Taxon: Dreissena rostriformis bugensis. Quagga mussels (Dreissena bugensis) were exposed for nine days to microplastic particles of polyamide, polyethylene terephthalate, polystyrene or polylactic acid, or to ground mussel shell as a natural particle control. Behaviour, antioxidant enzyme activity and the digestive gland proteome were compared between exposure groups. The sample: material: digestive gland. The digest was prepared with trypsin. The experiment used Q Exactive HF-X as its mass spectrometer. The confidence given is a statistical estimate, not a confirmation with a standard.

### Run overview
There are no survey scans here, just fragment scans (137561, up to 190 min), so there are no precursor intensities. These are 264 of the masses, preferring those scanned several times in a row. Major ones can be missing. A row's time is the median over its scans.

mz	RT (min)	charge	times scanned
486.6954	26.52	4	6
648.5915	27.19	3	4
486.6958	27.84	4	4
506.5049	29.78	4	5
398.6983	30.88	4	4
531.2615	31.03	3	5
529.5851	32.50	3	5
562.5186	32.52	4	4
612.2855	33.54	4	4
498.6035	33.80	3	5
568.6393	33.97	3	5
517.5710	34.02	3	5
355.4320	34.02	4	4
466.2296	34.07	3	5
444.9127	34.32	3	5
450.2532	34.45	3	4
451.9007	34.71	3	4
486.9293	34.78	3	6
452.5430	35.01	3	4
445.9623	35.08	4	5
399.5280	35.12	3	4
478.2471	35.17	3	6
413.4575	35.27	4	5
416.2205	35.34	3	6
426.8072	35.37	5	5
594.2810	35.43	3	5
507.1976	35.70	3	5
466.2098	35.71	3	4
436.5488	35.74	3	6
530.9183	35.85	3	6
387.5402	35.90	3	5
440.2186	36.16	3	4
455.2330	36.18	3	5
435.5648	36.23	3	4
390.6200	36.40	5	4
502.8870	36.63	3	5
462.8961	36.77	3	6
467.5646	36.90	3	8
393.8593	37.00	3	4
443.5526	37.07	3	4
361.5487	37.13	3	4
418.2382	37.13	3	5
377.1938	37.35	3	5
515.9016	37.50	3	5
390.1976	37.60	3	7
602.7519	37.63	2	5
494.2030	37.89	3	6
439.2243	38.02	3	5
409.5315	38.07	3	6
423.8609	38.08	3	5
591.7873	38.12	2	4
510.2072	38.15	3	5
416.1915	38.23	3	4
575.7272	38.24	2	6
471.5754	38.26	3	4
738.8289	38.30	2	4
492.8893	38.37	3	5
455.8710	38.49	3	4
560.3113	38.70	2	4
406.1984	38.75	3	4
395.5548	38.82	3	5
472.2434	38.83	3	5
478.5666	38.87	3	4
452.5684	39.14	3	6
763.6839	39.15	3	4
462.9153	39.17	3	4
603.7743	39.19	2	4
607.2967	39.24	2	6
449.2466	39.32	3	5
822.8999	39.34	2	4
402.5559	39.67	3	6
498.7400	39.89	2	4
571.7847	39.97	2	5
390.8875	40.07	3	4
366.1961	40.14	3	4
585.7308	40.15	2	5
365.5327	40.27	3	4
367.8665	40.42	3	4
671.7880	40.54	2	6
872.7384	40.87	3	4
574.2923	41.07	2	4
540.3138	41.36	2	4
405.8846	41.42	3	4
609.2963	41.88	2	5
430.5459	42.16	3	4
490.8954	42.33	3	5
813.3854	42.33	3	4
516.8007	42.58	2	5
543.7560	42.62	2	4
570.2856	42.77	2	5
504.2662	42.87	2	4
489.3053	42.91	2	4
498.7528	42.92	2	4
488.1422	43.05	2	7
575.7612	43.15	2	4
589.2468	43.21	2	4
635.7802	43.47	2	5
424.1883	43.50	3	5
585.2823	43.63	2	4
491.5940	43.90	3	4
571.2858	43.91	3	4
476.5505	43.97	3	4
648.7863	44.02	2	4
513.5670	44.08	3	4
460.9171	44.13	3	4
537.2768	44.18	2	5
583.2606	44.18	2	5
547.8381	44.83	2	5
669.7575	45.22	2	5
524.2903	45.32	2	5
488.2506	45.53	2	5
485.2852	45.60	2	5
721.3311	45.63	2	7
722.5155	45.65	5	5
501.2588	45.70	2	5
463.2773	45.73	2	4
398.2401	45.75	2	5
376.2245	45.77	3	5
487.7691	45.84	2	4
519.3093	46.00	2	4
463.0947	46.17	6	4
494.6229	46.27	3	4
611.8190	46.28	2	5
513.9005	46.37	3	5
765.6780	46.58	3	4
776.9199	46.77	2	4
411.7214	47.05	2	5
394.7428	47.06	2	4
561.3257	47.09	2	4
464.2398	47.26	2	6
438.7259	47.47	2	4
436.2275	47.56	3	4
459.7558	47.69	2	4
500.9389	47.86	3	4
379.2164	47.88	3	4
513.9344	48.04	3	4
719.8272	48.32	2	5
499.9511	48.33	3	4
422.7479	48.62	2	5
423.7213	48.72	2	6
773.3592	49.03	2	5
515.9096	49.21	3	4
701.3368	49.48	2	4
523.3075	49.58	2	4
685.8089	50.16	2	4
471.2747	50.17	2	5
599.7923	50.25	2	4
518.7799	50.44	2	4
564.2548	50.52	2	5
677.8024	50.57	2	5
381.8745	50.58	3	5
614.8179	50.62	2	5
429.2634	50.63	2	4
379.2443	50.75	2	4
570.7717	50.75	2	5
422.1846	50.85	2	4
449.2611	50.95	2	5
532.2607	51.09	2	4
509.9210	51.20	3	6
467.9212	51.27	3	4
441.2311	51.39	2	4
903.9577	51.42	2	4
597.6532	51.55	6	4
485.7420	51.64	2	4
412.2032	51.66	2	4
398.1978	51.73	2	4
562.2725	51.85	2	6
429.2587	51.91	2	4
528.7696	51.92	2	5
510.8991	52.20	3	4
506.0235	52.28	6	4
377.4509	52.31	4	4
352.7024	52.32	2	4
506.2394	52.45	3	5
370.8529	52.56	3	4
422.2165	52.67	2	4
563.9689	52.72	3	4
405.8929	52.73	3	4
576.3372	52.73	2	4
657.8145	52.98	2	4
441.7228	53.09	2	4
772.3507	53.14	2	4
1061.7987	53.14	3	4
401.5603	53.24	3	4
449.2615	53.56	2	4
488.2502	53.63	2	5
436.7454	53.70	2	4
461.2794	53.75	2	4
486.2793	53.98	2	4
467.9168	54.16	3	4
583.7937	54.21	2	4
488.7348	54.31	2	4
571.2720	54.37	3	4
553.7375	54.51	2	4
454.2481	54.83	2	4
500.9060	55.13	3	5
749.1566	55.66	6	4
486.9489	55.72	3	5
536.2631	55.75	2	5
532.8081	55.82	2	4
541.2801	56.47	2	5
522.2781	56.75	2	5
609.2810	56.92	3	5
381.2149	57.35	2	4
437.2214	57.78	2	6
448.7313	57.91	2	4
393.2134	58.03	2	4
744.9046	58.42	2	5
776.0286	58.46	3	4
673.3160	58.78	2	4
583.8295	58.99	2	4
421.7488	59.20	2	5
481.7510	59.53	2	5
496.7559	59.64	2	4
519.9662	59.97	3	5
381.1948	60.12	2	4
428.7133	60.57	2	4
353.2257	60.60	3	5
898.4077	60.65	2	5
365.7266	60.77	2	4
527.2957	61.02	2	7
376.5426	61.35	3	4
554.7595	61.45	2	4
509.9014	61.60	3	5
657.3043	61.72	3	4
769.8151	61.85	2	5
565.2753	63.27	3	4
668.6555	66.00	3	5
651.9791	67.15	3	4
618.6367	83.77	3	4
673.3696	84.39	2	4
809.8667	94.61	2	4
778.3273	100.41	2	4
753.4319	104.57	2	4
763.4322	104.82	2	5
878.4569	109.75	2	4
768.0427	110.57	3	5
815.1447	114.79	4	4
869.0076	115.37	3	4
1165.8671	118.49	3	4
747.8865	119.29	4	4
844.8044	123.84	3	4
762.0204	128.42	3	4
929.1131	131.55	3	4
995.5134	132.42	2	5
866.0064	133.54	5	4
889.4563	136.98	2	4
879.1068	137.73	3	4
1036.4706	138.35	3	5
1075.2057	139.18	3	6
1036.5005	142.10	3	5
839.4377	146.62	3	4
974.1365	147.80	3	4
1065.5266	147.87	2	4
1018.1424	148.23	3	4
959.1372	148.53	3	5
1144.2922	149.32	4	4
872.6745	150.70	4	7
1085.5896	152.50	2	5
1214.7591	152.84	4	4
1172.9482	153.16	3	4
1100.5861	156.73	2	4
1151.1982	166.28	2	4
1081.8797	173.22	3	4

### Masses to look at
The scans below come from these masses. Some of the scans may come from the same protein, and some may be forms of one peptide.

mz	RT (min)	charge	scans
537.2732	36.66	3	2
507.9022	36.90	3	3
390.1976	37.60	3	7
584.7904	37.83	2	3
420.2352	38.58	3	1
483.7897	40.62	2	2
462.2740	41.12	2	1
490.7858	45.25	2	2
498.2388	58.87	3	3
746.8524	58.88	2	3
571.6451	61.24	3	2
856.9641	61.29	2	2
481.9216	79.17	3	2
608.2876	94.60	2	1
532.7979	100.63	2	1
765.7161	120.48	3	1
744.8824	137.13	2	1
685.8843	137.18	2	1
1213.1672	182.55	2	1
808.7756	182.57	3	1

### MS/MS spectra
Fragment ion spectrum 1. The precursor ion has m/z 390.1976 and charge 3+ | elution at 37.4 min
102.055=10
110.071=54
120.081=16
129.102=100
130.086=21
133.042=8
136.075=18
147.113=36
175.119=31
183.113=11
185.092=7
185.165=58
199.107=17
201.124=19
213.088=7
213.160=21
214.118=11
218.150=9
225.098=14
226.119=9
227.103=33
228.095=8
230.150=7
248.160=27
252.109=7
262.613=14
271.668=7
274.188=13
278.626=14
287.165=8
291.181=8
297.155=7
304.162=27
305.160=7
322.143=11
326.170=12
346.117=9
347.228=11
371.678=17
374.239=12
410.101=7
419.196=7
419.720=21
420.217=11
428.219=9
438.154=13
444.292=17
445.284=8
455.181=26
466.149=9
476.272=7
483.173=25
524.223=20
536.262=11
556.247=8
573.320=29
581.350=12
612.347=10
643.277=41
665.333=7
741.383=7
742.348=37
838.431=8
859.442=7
Fragment matches: 147.113 is y1 +K, 248.160 is y2 +T, 347.228 is y3 +V, 476.272 is y4 +E, 573.320 is y5 +P, 287.165 is y5 2+, 346.117 is b3 +C[Carbamidomethyl]AN, 483.173 is b4 +H, 129.102 is y1-H2O, 130.086 is y1-NH3, 230.150 is y2-H2O, 466.149 is b4-NH3, 133.042 is a1, 455.181 is a4, 326.170 is int. PEV, 102.055 is immonium E, 110.071 is immonium H
Top hit: C[Carbamidomethyl]ANHLPEVTK
Estimated probability: 0.99
Close rivals: -

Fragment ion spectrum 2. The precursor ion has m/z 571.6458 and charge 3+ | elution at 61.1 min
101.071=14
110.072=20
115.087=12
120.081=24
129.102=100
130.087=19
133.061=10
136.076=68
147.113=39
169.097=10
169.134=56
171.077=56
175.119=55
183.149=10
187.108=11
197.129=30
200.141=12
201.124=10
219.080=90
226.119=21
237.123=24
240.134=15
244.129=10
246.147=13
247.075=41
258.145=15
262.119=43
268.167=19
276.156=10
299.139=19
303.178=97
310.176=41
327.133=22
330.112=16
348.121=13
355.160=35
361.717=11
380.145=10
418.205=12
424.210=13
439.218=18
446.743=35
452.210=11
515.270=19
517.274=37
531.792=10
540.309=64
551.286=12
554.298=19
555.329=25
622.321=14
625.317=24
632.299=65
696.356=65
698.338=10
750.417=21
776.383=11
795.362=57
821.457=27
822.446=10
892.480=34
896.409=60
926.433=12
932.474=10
Fragment matches: none
Top hit: none found

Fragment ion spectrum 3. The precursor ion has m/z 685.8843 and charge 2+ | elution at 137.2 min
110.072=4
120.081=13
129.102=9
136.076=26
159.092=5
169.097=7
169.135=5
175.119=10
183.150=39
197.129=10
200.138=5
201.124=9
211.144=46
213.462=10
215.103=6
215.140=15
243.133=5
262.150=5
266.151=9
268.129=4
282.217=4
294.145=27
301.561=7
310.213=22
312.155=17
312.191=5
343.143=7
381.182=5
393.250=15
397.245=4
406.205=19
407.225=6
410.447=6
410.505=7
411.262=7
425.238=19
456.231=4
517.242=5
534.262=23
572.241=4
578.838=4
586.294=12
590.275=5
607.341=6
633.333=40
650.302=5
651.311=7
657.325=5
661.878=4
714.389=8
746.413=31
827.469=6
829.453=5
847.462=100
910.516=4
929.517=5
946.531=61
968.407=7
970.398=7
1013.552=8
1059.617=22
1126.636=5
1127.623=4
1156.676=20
Fragment matches: 175.119 is y1 +R, 262.150 is y2 +S, 406.205 is y4 +GS, 534.262 is y5 +Q, 633.333 is y6 +V, 746.413 is y7 +L, 847.462 is y8 +T, 946.531 is y9 +V, 1059.617 is y10 +L, 1156.676 is y11 +P, 578.838 is y11 2+, 215.103 is b2 +[Acetyl]-TA, 312.155 is b3 +P, 425.238 is b4 +L, 517.242 is y5-NH3, 829.453 is y8-H2O, 294.145 is b3-H2O, 407.225 is b4-H2O, 607.341 is b6-H2O, 397.245 is a4, 169.097 is int. AP, 183.150 is int. PL-CO, 197.129 is int. TL-H2O, 201.124 is int. VT, 211.144 is int. PL, 215.140 is int. TL, 310.213 is int. PLV, 411.262 is int. PLVT
Top hit: [Acetyl]-TAPLVTLVQGSSR
Estimated probability: 0.99
Close rivals: -

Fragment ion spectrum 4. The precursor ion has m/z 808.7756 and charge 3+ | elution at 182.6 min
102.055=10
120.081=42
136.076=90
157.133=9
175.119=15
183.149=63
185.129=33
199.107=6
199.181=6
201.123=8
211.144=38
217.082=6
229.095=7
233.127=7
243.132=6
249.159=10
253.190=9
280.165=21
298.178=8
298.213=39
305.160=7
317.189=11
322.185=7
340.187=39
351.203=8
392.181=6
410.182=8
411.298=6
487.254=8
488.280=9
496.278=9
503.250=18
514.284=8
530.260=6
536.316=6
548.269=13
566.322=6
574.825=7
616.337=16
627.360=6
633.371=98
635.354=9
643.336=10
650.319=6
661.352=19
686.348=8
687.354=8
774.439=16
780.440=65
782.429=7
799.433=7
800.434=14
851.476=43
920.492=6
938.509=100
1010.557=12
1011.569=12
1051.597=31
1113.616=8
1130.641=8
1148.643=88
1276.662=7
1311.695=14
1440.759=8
Fragment matches: 175.119 is y1 +R, 322.185 is y2 +F, 536.316 is y4 +TI, 633.371 is y5 +P, 317.189 is y5 2+, 780.440 is y6 +F, 851.476 is y7 +A, 938.509 is y8 +S, 1051.597 is y9 +L, 1148.643 is y10 +P, 574.825 is y10 2+, 1311.695 is y11 +Y, 1440.759 is y12 +E, 185.129 is b2 +LA, 298.213 is b3 +L, 411.298 is b4 +I, 774.439 is b7 +SEF, 1113.616 is b10 +PLE, 305.160 is y2-NH3, 616.337 is y5-NH3, 920.492 is y8-H2O, 1130.641 is y10-H2O, 157.133 is a2, 183.149 is int. PL-CO, 199.107 is int. PT, 201.123 is int. IS, 211.144 is int. PL, 217.082 is int. SE, 243.132 is int. LE, 280.165 is int. PLS-H2O, 298.178 is int. PLS, 340.187 is int. PLE, 487.254 is int. EFPL, 503.250 is int. PLEY, 102.055 is immonium E, 120.081 is immonium F, 136.076 is immonium Y
Top hit: LALISEFPLEYPLSAFPTIFR
Estimated probability: 0.99
Close rivals: -

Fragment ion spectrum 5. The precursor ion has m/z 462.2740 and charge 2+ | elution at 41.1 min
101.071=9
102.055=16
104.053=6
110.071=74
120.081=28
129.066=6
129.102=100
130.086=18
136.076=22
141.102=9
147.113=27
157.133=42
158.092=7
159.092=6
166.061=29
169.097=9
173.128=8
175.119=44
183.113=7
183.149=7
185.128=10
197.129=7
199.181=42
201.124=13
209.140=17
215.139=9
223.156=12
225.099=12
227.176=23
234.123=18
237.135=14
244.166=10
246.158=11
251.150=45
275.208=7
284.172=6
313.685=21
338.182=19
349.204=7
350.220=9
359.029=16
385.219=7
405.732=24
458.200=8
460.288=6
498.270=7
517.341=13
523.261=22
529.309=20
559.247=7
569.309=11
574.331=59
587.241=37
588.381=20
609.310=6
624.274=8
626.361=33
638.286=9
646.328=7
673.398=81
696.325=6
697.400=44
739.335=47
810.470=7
Fragment matches: 175.119 is y1 +R, 246.158 is y2 +A, 574.331 is y5 +TIN, 673.398 is y6 +V, 405.732 is y7 2+ +H, 251.150 is b2 +IH, 350.220 is b3 +V, 158.092 is y1-NH3, 223.156 is a2, 338.182 is int. HVT, 110.071 is immonium H
Top hit: IHVTINAR
Estimated probability: 0.98
Close rivals: -

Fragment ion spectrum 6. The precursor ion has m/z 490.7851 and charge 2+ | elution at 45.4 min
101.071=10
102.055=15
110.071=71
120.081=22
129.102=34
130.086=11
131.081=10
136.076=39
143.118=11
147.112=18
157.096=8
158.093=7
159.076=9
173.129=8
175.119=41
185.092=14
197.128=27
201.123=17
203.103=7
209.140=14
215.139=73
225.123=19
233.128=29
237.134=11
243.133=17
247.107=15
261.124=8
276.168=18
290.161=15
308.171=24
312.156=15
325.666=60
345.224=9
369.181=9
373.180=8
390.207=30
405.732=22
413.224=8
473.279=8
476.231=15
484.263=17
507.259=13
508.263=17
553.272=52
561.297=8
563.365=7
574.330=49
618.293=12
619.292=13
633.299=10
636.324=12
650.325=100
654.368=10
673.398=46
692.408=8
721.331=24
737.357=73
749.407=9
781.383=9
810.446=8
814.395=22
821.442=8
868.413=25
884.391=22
Against scan 5, the neutral mass is about 57.02 Da heavier. Shared peaks include that scan's y1, y5, y6 and y7 2+. Shifted by that mass: that scan's b2 to 308.171 (b3 here).
Fragment matches: 175.119 is y1 +R, 473.279 is y4 +INA, 574.330 is y5 +T, 673.398 is y6 +V, 405.732 is y7 2+ +H, 308.171 is b3 +GIH, 158.093 is y1-NH3, 290.161 is b3-H2O, 143.118 is a2, 110.071 is immonium H
Top hit: GIHVTINAR
Estimated probability: 0.98
Close rivals: -
Probably co-isolated: EYDIHC[Carbamidomethyl]GIAHTR, charge 3, m/z 491.23; its peaks: 276.168 is y2, 413.224 is y3, 484.263 is y4, 654.368 is y6, 814.395 is y7

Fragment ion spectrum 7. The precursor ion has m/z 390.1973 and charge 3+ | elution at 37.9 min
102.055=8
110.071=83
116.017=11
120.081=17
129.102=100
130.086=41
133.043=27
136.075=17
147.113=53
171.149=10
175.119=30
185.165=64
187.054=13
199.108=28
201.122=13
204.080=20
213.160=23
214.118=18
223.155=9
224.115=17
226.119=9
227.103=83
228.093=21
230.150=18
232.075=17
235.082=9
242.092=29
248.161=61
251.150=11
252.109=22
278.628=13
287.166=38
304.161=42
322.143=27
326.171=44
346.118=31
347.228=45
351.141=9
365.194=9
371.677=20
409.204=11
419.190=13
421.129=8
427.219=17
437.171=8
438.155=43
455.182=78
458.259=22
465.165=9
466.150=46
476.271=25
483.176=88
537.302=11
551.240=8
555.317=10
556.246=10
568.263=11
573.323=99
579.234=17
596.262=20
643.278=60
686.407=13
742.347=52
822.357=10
The same precursor as scan 1. Recurring here: that scan's b3, b4, y1, y2, y3, y4, y5 and y5 2+.
Fragment matches: 147.113 is y1 +K, 248.161 is y2 +T, 347.228 is y3 +V, 476.271 is y4 +E, 573.323 is y5 +P, 287.166 is y5 2+, 686.407 is y6 +L, 232.075 is b2 +C[Carbamidomethyl]A, 346.118 is b3 +N, 483.176 is b4 +H, 242.092 is b4 2+, 596.262 is b5 +L, 822.357 is b7 +PE, 129.102 is y1-H2O, 130.086 is y1-NH3, 230.150 is y2-H2O, 458.259 is y4-H2O, 555.317 is y5-H2O, 465.165 is b4-H2O, 466.150 is b4-NH3, 579.234 is b5-NH3, 133.043 is a1, 204.080 is a2, 455.182 is a4, 568.263 is a5, 199.108 is int. PE-CO, 201.122 is int. VT, 223.155 is int. HL-CO, 224.115 is int. NH-CO, 227.103 is int. PE, 251.150 is int. HL, 252.109 is int. NH, 326.171 is int. PEV, 365.194 is int. NHL, 427.219 is int. PEVT, 102.055 is immonium E, 110.071 is immonium H
Top hit: C[Carbamidomethyl]ANHLPEVTK
Estimated probability: 0.99
Close rivals: -

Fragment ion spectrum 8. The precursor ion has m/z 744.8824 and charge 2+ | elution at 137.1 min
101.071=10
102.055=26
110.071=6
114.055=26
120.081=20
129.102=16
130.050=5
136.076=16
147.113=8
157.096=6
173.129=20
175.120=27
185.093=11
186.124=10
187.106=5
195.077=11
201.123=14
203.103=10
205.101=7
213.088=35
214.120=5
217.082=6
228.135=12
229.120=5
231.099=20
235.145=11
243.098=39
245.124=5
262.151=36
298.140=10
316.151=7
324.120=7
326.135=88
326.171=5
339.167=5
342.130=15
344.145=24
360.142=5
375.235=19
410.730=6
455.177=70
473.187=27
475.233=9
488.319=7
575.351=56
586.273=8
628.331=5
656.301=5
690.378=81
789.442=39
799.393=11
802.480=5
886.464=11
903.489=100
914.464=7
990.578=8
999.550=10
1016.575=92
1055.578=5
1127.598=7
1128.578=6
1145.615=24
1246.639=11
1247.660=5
Fragment matches: 175.120 is y1 +R, 262.151 is y2 +S, 375.235 is y3 +I, 488.319 is y4 +L, 575.351 is y5 +S, 690.378 is y6 +D, 789.442 is y7 +V, 903.489 is y8 +N, 1016.575 is y9 +L, 1145.615 is y10 +E, 114.055 is b1 +[Acetyl]-A, 243.098 is b2 +E, 344.145 is b3 +T, 473.187 is b4 +E, 586.273 is b5 +L, 245.124 is y2-NH3, 886.464 is y8-NH3, 999.550 is y9-NH3, 1127.598 is y10-H2O, 326.135 is b3-H2O, 455.177 is b4-H2O, 316.151 is a3, 173.129 is int. SL-CO, 186.124 is int. NV-CO, 201.123 is int. SL, 203.103 is int. ET-CO, 213.088 is int. ET-H2O, 214.120 is int. NV, 228.135 is int. LN, 231.099 is int. ET, 342.130 is int. ETE-H2O, 360.142 is int. ETE, 102.055 is immonium E
Top hit: [Acetyl]-AETELNVDSLISR
Estimated probability: 0.99
Close rivals: -

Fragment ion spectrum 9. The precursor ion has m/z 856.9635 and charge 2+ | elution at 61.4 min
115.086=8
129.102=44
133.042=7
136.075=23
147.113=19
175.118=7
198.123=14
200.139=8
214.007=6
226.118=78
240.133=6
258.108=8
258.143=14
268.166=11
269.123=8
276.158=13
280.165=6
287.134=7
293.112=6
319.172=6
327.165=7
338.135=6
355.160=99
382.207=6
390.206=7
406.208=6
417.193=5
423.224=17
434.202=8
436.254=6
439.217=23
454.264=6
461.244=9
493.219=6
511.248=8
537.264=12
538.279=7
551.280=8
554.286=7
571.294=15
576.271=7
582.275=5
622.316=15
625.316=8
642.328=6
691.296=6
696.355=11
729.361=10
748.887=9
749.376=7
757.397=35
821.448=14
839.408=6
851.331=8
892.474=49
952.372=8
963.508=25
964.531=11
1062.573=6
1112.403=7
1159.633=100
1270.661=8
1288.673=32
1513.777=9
Fragment matches: none
Top hit: no reliable match

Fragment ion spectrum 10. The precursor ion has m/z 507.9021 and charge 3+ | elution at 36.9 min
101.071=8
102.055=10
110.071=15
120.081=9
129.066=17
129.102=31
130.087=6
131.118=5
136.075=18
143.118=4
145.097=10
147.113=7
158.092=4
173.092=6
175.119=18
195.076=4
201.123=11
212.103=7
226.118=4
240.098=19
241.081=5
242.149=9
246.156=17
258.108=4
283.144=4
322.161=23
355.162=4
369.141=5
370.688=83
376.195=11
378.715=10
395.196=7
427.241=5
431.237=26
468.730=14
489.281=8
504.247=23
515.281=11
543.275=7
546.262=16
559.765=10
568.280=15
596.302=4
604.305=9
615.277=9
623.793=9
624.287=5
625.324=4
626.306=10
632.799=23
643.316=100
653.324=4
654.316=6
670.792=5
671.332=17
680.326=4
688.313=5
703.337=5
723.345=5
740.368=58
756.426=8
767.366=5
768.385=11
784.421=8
Fragment matches: 175.119 is y1 +R, 246.156 is y2 +A, 504.247 is y4 +EE, 395.196 is y6 2+ +RE, 468.730 is y7 2+ +F, 568.280 is y9 2+ +QA, 632.799 is y10 2+ +E, 258.108 is b2 +EQ, 158.092 is y1-NH3, 615.277 is y5-H2O, 559.765 is y9-NH3 2+, 623.793 is y10-H2O 2+, 624.287 is y10-NH3 2+, 688.313 is y11-NH3 2+, 240.098 is b2-H2O, 241.081 is b2-NH3, 369.141 is b3-H2O, 102.055 is a1, 101.071 is immonium Q, 120.081 is immonium F
Top hit: EQEQAFREEEAR
Estimated probability: 0.99
Close rivals: -
Probably co-isolated: GVHGEHSDSKGGIYDISNR, charge 4, m/z 507.74; its peaks: 376.195 is y3, 489.281 is y4, 604.305 is y5, 767.366 is y6

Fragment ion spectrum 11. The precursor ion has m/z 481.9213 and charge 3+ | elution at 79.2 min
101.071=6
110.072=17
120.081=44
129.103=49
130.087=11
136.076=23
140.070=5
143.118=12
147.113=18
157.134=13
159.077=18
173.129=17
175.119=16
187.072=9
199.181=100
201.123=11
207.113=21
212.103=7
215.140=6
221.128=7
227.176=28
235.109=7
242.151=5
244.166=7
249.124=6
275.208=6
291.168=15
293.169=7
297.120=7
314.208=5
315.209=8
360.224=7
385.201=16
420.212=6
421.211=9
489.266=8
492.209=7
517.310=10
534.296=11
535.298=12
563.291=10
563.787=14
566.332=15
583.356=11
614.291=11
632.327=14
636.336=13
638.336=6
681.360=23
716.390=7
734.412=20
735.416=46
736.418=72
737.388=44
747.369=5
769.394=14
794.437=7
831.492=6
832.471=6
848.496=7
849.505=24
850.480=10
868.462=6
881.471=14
Fragment matches: 175.119 is y1 +R, 517.310 is y4 +QTI, 769.394 is y6 +HD, 385.201 is y6 2+, 868.462 is y7 +V, 187.072 is b2 +DA, 563.291 is y9-H2O 2+, 563.787 is y9-NH3 2+, 159.077 is a2, 101.071 is immonium Q, 110.072 is immonium H, 120.081 is immonium F
Top hit: DAIQFVHDQTIR isolated at M+1
Estimated probability: 0.80
Close rivals: -

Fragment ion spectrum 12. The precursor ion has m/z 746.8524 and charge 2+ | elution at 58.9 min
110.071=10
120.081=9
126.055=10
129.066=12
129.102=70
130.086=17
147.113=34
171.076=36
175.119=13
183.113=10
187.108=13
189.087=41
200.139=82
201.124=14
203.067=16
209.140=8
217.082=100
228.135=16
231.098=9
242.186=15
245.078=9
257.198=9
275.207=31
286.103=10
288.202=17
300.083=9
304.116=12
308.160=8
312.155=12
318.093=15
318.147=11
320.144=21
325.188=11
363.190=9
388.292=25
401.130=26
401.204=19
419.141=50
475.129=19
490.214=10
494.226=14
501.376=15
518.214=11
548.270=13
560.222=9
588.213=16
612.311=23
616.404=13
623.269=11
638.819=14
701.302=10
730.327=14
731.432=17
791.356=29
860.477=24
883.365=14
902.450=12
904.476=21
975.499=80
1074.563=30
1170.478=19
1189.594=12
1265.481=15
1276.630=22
Fragment matches: 147.113 is y1 +K, 275.207 is y2 +K, 388.292 is y3 +L, 501.376 is y4 +I, 616.404 is y5 +D, 731.432 is y6 +D, 860.477 is y7 +E, 975.499 is y8 +D, 1074.563 is y9 +V, 1189.594 is y10 +D, 1276.630 is y11 +S, 638.819 is y11 2+, 217.082 is b2 +TD, 304.116 is b3 +S, 419.141 is b4 +D, 518.214 is b5 +V, 129.102 is y1-H2O, 130.086 is y1-NH3, 257.198 is y2-H2O, 286.103 is b3-H2O, 401.130 is b4-H2O, 189.087 is a2, 490.214 is a5, 203.067 is int. DS, 242.186 is int. LK, 245.078 is int. DE, 300.083 is int. DSD-H2O, 318.093 is int. DSD, 475.129 is int. DEDD
Top hit: TDSDVDEDDILKK
Estimated probability: 0.99
Close rivals: -

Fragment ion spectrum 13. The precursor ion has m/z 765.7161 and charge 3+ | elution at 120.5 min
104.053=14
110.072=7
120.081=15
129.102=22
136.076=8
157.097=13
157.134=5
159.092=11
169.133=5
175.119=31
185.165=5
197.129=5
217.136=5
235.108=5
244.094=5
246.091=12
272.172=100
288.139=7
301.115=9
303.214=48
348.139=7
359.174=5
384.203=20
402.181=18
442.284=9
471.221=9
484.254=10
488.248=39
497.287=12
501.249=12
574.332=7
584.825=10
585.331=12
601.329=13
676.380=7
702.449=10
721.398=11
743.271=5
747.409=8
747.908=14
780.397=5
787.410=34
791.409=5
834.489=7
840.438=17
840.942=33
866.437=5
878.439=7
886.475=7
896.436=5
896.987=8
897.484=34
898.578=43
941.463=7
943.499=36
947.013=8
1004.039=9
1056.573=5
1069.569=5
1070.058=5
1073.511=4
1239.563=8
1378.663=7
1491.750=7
Fragment matches: 601.329 is y5, 787.410 is y6 +W, 886.475 is y7 +V, 943.499 is y8 +G, 1056.573 is y9 +I, 384.203 is b3 +FVH, 497.287 is b4 +I, 780.397 is b7 +PGE, 1239.563 is b11, 129.102 is y1-H2O, 110.072 is immonium H, 120.081 is immonium F, 159.092 is immonium W
Top hit: FVHIPGETDDQIGVWIPS[Formyl]EK
Estimated probability: 0.35
Close rivals: -

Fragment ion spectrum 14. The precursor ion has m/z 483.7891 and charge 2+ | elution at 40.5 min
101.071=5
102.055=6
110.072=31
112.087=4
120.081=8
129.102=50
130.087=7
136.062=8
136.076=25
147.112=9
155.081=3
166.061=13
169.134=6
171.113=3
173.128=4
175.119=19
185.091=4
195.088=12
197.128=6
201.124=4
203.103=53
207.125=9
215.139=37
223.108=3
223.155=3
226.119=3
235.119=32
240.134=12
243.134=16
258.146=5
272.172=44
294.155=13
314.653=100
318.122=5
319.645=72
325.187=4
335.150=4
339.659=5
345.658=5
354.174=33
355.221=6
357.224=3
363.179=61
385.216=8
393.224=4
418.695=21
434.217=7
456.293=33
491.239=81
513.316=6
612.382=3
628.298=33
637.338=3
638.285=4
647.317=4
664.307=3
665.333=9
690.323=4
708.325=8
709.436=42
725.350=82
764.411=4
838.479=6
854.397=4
Fragment matches: 175.119 is y1 +R, 272.172 is y2 +P, 513.316 is y4 +QL, 612.382 is y5 +V, 709.436 is y6 +P, 355.221 is y6 2+, 838.479 is y7 +E, 258.146 is b2 +KE, 240.134 is b2-H2O, 101.071 is immonium Q, 102.055 is immonium E, 112.087 is immonium R-NH3
Top hit: KEPVQLPR
Estimated probability: 0.90
Close rivals: -

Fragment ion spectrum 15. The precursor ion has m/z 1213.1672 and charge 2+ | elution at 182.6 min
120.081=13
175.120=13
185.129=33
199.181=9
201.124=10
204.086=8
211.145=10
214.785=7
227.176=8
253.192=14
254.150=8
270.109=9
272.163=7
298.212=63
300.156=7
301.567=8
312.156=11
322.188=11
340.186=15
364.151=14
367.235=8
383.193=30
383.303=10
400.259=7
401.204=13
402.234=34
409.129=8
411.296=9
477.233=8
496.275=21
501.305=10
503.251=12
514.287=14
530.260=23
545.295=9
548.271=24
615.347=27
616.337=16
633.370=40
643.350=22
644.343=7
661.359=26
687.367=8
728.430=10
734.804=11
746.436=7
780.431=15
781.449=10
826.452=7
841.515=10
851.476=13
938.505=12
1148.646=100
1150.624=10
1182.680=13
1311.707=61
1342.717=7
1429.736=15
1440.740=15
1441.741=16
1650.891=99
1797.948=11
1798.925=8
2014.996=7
Fragment matches: 175.120 is y1 +R, 322.188 is y2 +F, 633.370 is y5 +PTI, 780.431 is y6 +F, 851.476 is y7 +A, 938.505 is y8 +S, 1148.646 is y10 +PL, 1311.707 is y11 +Y, 1440.740 is y12 +E, 1650.891 is y14 +PL, 1797.948 is y15 +F, 185.129 is b2 +LA, 298.212 is b3 +L, 411.296 is b4 +I, 616.337 is y5-NH3, 383.303 is a4, 199.181 is int. LI-CO, 201.124 is int. IS, 211.145 is int. PL, 227.176 is int. LI, 254.150 is int. LSA-H2O, 272.163 is int. LSA, 340.186 is int. PLE, 364.151 is int. SEF, 477.233 is int. ISEF, 503.251 is int. PLEY, 120.081 is immonium F, 1441.741 is y12 iso1
Top hit: LALISEFPLEYPLSAFPTIFR isolated at M+1
Estimated probability: 0.99
Close rivals: -

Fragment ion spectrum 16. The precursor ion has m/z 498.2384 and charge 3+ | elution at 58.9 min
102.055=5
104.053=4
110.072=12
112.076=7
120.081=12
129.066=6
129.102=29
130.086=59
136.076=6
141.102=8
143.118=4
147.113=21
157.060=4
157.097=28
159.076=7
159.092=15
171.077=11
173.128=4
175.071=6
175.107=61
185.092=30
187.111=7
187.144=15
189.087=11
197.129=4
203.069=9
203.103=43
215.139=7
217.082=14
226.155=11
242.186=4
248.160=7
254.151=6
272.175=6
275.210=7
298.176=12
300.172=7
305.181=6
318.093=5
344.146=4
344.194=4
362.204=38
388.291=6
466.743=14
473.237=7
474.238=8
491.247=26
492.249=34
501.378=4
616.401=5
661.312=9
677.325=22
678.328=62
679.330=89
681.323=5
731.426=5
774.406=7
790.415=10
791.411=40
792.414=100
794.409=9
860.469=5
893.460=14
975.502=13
The same neutral mass as scan 12, in a different charge state and at about the same time. The peaks in common include scan 12's y1, y2, y3, y4, y5, y6, y7 and y8.
Fragment matches: 147.113 is y1 +K, 275.210 is y2 +K, 388.291 is y3 +L, 501.378 is y4 +I, 616.401 is y5 +D, 731.426 is y6 +D, 860.469 is y7 +E, 975.502 is y8 +D, 217.082 is b2 +TD, 129.102 is y1-H2O, 130.086 is y1-NH3, 189.087 is a2, 102.055 is immonium E
Top hit: TDSDVDEDDILKK
Estimated probability: 0.90
Close rivals: -
Probably co-isolated: TTLWEGGTK, charge 2, m/z 496.76; its peaks: 203.103 is b2, 248.160 is y2, 305.181 is y3, 362.204 is y4, 491.247 is y5, 677.325 is y6

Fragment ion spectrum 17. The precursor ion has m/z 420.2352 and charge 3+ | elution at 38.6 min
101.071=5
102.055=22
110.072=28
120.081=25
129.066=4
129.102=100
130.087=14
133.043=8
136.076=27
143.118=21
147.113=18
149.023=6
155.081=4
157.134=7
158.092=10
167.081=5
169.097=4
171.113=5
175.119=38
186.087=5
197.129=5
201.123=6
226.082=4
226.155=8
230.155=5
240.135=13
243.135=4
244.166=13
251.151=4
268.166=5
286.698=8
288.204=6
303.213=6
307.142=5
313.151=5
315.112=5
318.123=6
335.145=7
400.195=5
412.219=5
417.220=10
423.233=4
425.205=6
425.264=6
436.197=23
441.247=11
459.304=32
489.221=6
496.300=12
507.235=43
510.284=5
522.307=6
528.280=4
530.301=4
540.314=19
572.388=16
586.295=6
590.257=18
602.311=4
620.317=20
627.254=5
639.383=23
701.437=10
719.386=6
Fragment matches: 175.119 is y1 +R, 335.145 is y2 +C[Carbamidomethyl], 436.197 is y3 +T, 507.235 is y4 +A, 620.317 is y5 +I, 719.386 is y6 +V, 226.155 is b2 +KP, 441.247 is b4 +NT, 540.314 is b5 +V, 639.383 is b6 +V, 158.092 is y1-NH3, 318.123 is y2-NH3, 489.221 is y4-H2O, 602.311 is y5-H2O, 423.233 is b4-H2O, 522.307 is b5-H2O, 313.151 is int. PNT, 412.219 is int. PNTV, 133.043 is immonium C(cam)
Top hit: KPNTVVIATC[Carbamidomethyl]R
Estimated probability: 0.99
Close rivals: -

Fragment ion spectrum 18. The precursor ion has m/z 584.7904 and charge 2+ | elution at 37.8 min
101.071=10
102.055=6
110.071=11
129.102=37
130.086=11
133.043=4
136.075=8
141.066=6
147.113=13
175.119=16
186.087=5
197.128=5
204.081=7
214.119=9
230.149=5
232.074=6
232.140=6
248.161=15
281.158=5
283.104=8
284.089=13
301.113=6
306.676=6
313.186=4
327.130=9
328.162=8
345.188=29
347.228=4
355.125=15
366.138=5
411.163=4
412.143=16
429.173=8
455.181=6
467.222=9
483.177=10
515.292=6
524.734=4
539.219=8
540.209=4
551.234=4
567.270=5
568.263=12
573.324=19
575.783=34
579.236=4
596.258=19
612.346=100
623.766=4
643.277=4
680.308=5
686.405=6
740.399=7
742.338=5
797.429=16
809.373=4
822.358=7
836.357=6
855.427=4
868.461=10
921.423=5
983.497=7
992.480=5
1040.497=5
The same neutral mass as scan 7, in a different charge state and at about the same time. Shared peaks include scan 7's b4, b5, b7, y1, y2, y3, y5 and y6.
Fragment matches: 147.113 is y1 +K, 248.161 is y2 +T, 347.228 is y3 +V, 573.324 is y5 +PE, 686.405 is y6 +L, 232.074 is b2 +C[Carbamidomethyl]A, 483.177 is b4 +NH, 596.258 is b5 +L, 822.358 is b7 +PE, 921.423 is b8 +V, 129.102 is y1-H2O, 130.086 is y1-NH3, 230.149 is y2-H2O, 579.236 is b5-NH3, 133.043 is a1, 204.081 is a2, 455.181 is a4, 568.263 is a5, 575.783 is p-H2O 2+, 102.055 is immonium E, 110.071 is immonium H
Top hit: C[Carbamidomethyl]ANHLPEVTK
Estimated probability: 0.99
Close rivals: -

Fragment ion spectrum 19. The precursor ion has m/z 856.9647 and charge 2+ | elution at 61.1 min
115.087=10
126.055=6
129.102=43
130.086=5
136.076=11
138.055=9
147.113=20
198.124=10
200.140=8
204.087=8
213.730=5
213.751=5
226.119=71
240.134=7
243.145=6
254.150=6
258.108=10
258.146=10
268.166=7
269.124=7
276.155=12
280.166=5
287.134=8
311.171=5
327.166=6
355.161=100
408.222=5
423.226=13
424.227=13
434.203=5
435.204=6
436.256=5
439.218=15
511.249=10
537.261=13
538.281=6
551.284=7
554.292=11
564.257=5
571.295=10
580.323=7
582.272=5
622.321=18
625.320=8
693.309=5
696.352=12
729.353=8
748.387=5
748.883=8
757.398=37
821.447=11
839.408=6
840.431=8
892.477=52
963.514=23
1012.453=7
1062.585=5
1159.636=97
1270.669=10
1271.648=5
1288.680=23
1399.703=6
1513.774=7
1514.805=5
Fragment matches: none
Top hit: no peptide assigned

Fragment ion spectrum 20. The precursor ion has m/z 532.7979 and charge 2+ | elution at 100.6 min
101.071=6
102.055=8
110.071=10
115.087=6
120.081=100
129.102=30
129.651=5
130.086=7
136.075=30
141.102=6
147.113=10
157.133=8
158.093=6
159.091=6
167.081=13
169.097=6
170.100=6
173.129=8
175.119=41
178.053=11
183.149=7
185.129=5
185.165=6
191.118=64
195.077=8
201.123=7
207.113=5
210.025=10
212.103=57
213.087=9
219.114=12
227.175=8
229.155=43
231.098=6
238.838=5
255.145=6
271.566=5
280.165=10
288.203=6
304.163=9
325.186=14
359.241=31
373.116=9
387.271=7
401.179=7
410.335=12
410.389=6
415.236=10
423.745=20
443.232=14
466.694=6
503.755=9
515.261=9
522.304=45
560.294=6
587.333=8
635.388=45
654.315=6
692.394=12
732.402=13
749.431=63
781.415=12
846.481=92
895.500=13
Fragment matches: 175.119 is y1 +R, 288.203 is y2 +I, 359.241 is y3 +A, 522.304 is y4 +Y, 635.388 is y5 +L, 749.431 is y6 +N, 846.481 is y7 +P, 423.745 is y7 2+, 219.114 is b2 +AF, 158.093 is y1-NH3, 732.402 is y6-NH3, 415.236 is y7-NH3 2+, 191.118 is a2, 157.133 is int. AI-CO, 185.129 is int. AI, 212.103 is int. PN, 325.186 is int. PNL, 120.081 is immonium F, 136.075 is immonium Y
Top hit: AFPNLYAIR
Estimated probability: 0.99
Close rivals: -

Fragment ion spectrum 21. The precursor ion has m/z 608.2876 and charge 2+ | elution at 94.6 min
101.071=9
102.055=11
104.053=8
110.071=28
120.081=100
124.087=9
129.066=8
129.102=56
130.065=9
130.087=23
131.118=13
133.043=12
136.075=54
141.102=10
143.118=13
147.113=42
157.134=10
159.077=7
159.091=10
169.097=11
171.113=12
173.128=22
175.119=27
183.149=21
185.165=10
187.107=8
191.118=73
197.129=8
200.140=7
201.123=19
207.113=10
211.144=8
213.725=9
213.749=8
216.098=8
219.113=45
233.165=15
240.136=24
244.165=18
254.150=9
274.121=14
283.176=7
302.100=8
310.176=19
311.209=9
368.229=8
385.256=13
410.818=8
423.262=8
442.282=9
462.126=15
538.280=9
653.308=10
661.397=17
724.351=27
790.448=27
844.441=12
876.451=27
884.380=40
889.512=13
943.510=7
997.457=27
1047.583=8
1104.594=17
Fragment matches: 147.113 is y1 +K, 310.176 is y2 +Y, 423.262 is y3 +L, 538.280 is y4 +D, 653.308 is y5 +D, 724.351 is y6 +A, 884.380 is y7 +C[Carbamidomethyl], 997.457 is y8 +L, 219.113 is b2 +AF, 129.102 is y1-H2O, 130.087 is y1-NH3, 191.118 is a2, 274.121 is int. LC[Carbamidomethyl], 302.100 is int. ADD, 462.126 is int. C[Carbamidomethyl]ADD, 120.081 is immonium F, 133.043 is immonium C(cam), 136.075 is immonium Y
Top hit: AFLC[Carbamidomethyl]ADDLYK
Estimated probability: 0.99
Close rivals: -

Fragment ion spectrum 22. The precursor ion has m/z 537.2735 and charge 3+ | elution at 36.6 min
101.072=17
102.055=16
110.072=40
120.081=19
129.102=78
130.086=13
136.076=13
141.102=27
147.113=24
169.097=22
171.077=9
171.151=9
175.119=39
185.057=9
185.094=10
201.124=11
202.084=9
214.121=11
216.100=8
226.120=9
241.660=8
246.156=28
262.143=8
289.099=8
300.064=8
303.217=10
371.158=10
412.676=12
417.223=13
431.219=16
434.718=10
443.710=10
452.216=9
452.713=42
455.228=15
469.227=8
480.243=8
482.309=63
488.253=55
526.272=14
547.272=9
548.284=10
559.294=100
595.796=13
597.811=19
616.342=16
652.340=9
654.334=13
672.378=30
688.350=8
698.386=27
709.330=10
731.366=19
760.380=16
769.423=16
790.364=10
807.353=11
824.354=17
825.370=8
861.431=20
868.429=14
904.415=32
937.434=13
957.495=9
Fragment matches: none
Top hit: unknown

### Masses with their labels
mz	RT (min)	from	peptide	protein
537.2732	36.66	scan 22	unknown	-
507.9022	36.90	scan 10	EQEQAFREEEAR	Drebrin-like protein (A0A9D4R6M6)
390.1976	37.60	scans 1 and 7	C[Carbamidomethyl]ANHLPEVTK	Drebrin-like protein (A0A9D4R6M6)
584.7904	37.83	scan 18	C[Carbamidomethyl]ANHLPEVTK	Drebrin-like protein (A0A9D4R6M6)
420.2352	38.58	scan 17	KPNTVVIATC[Carbamidomethyl]R	C-factor (A0A9D3YT00)
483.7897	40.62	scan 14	KEPVQLPR	Drebrin-like protein (A0A9D4R6M6)
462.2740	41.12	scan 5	IHVTINAR	Drebrin-like protein (A0A9D4R6M6)
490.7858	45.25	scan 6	GIHVTINAR	Drebrin-like protein (A0A9D4R6M6)
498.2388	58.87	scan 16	TDSDVDEDDILKK	Drebrin-like protein (A0A9D4R6M6)
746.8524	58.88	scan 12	TDSDVDEDDILKK	Drebrin-like protein (A0A9D4R6M6)
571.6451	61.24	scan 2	unknown	-
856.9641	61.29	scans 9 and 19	unknown	-
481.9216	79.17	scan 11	DAIQFVHDQTIR isolated at M+1 (uncertain)	Metallo-beta-lactamase domain-containing protein (A0A9D4DXD6), if the peptide is right
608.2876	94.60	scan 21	AFLC[Carbamidomethyl]ADDLYK	Metallo-beta-lactamase domain-containing protein (A0A9D4DXD6)
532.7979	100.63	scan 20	AFPNLYAIR	Metallo-beta-lactamase domain-containing protein (A0A9D4DXD6)
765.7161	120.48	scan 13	FVHIPGETDDQIGVWIPS[Formyl]EK (only a guess)	Metallo-beta-lactamase domain-containing protein (A0A9D4DXD6), if the peptide is right
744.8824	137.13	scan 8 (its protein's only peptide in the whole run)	[Acetyl]-AETELNVDSLISR	Serine/threonine-protein phosphatase (A0A9D4KUC0) (rests on one peptide)
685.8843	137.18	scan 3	[Acetyl]-TAPLVTLVQGSSR	C-factor (A0A9D3YT00)
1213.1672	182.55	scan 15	LALISEFPLEYPLSAFPTIFR isolated at M+1	Metallo-beta-lactamase domain-containing protein (A0A9D4DXD6)
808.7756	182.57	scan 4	LALISEFPLEYPLSAFPTIFR	Metallo-beta-lactamase domain-containing protein (A0A9D4DXD6)

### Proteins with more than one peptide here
- Scans 1, 5, 6, 7, 10, 12, 14, 16 and 18: 6 peptides of Drebrin-like protein (DPMN_098382, A0A9D4R6M6, Dreissena polymorpha). These scans cover residues 20-29, 33-54, 177-188 and 255-262 of its 451 residues.
- Scans 3 and 17: 2 peptides of C-factor (DPMN_065885, A0A9D3YT00, Dreissena polymorpha). These scans cover residues 2-14 and 28-38 of its 261 residues.
- Scans 4, 15, 20 and 21: 3 peptides of Metallo-beta-lactamase domain-containing protein (DPMN_170180, A0A9D4DXD6, Dreissena polymorpha). These scans cover residues 240-258 and 472-492 of its 588 residues. Scans 11 and 13 may belong here too.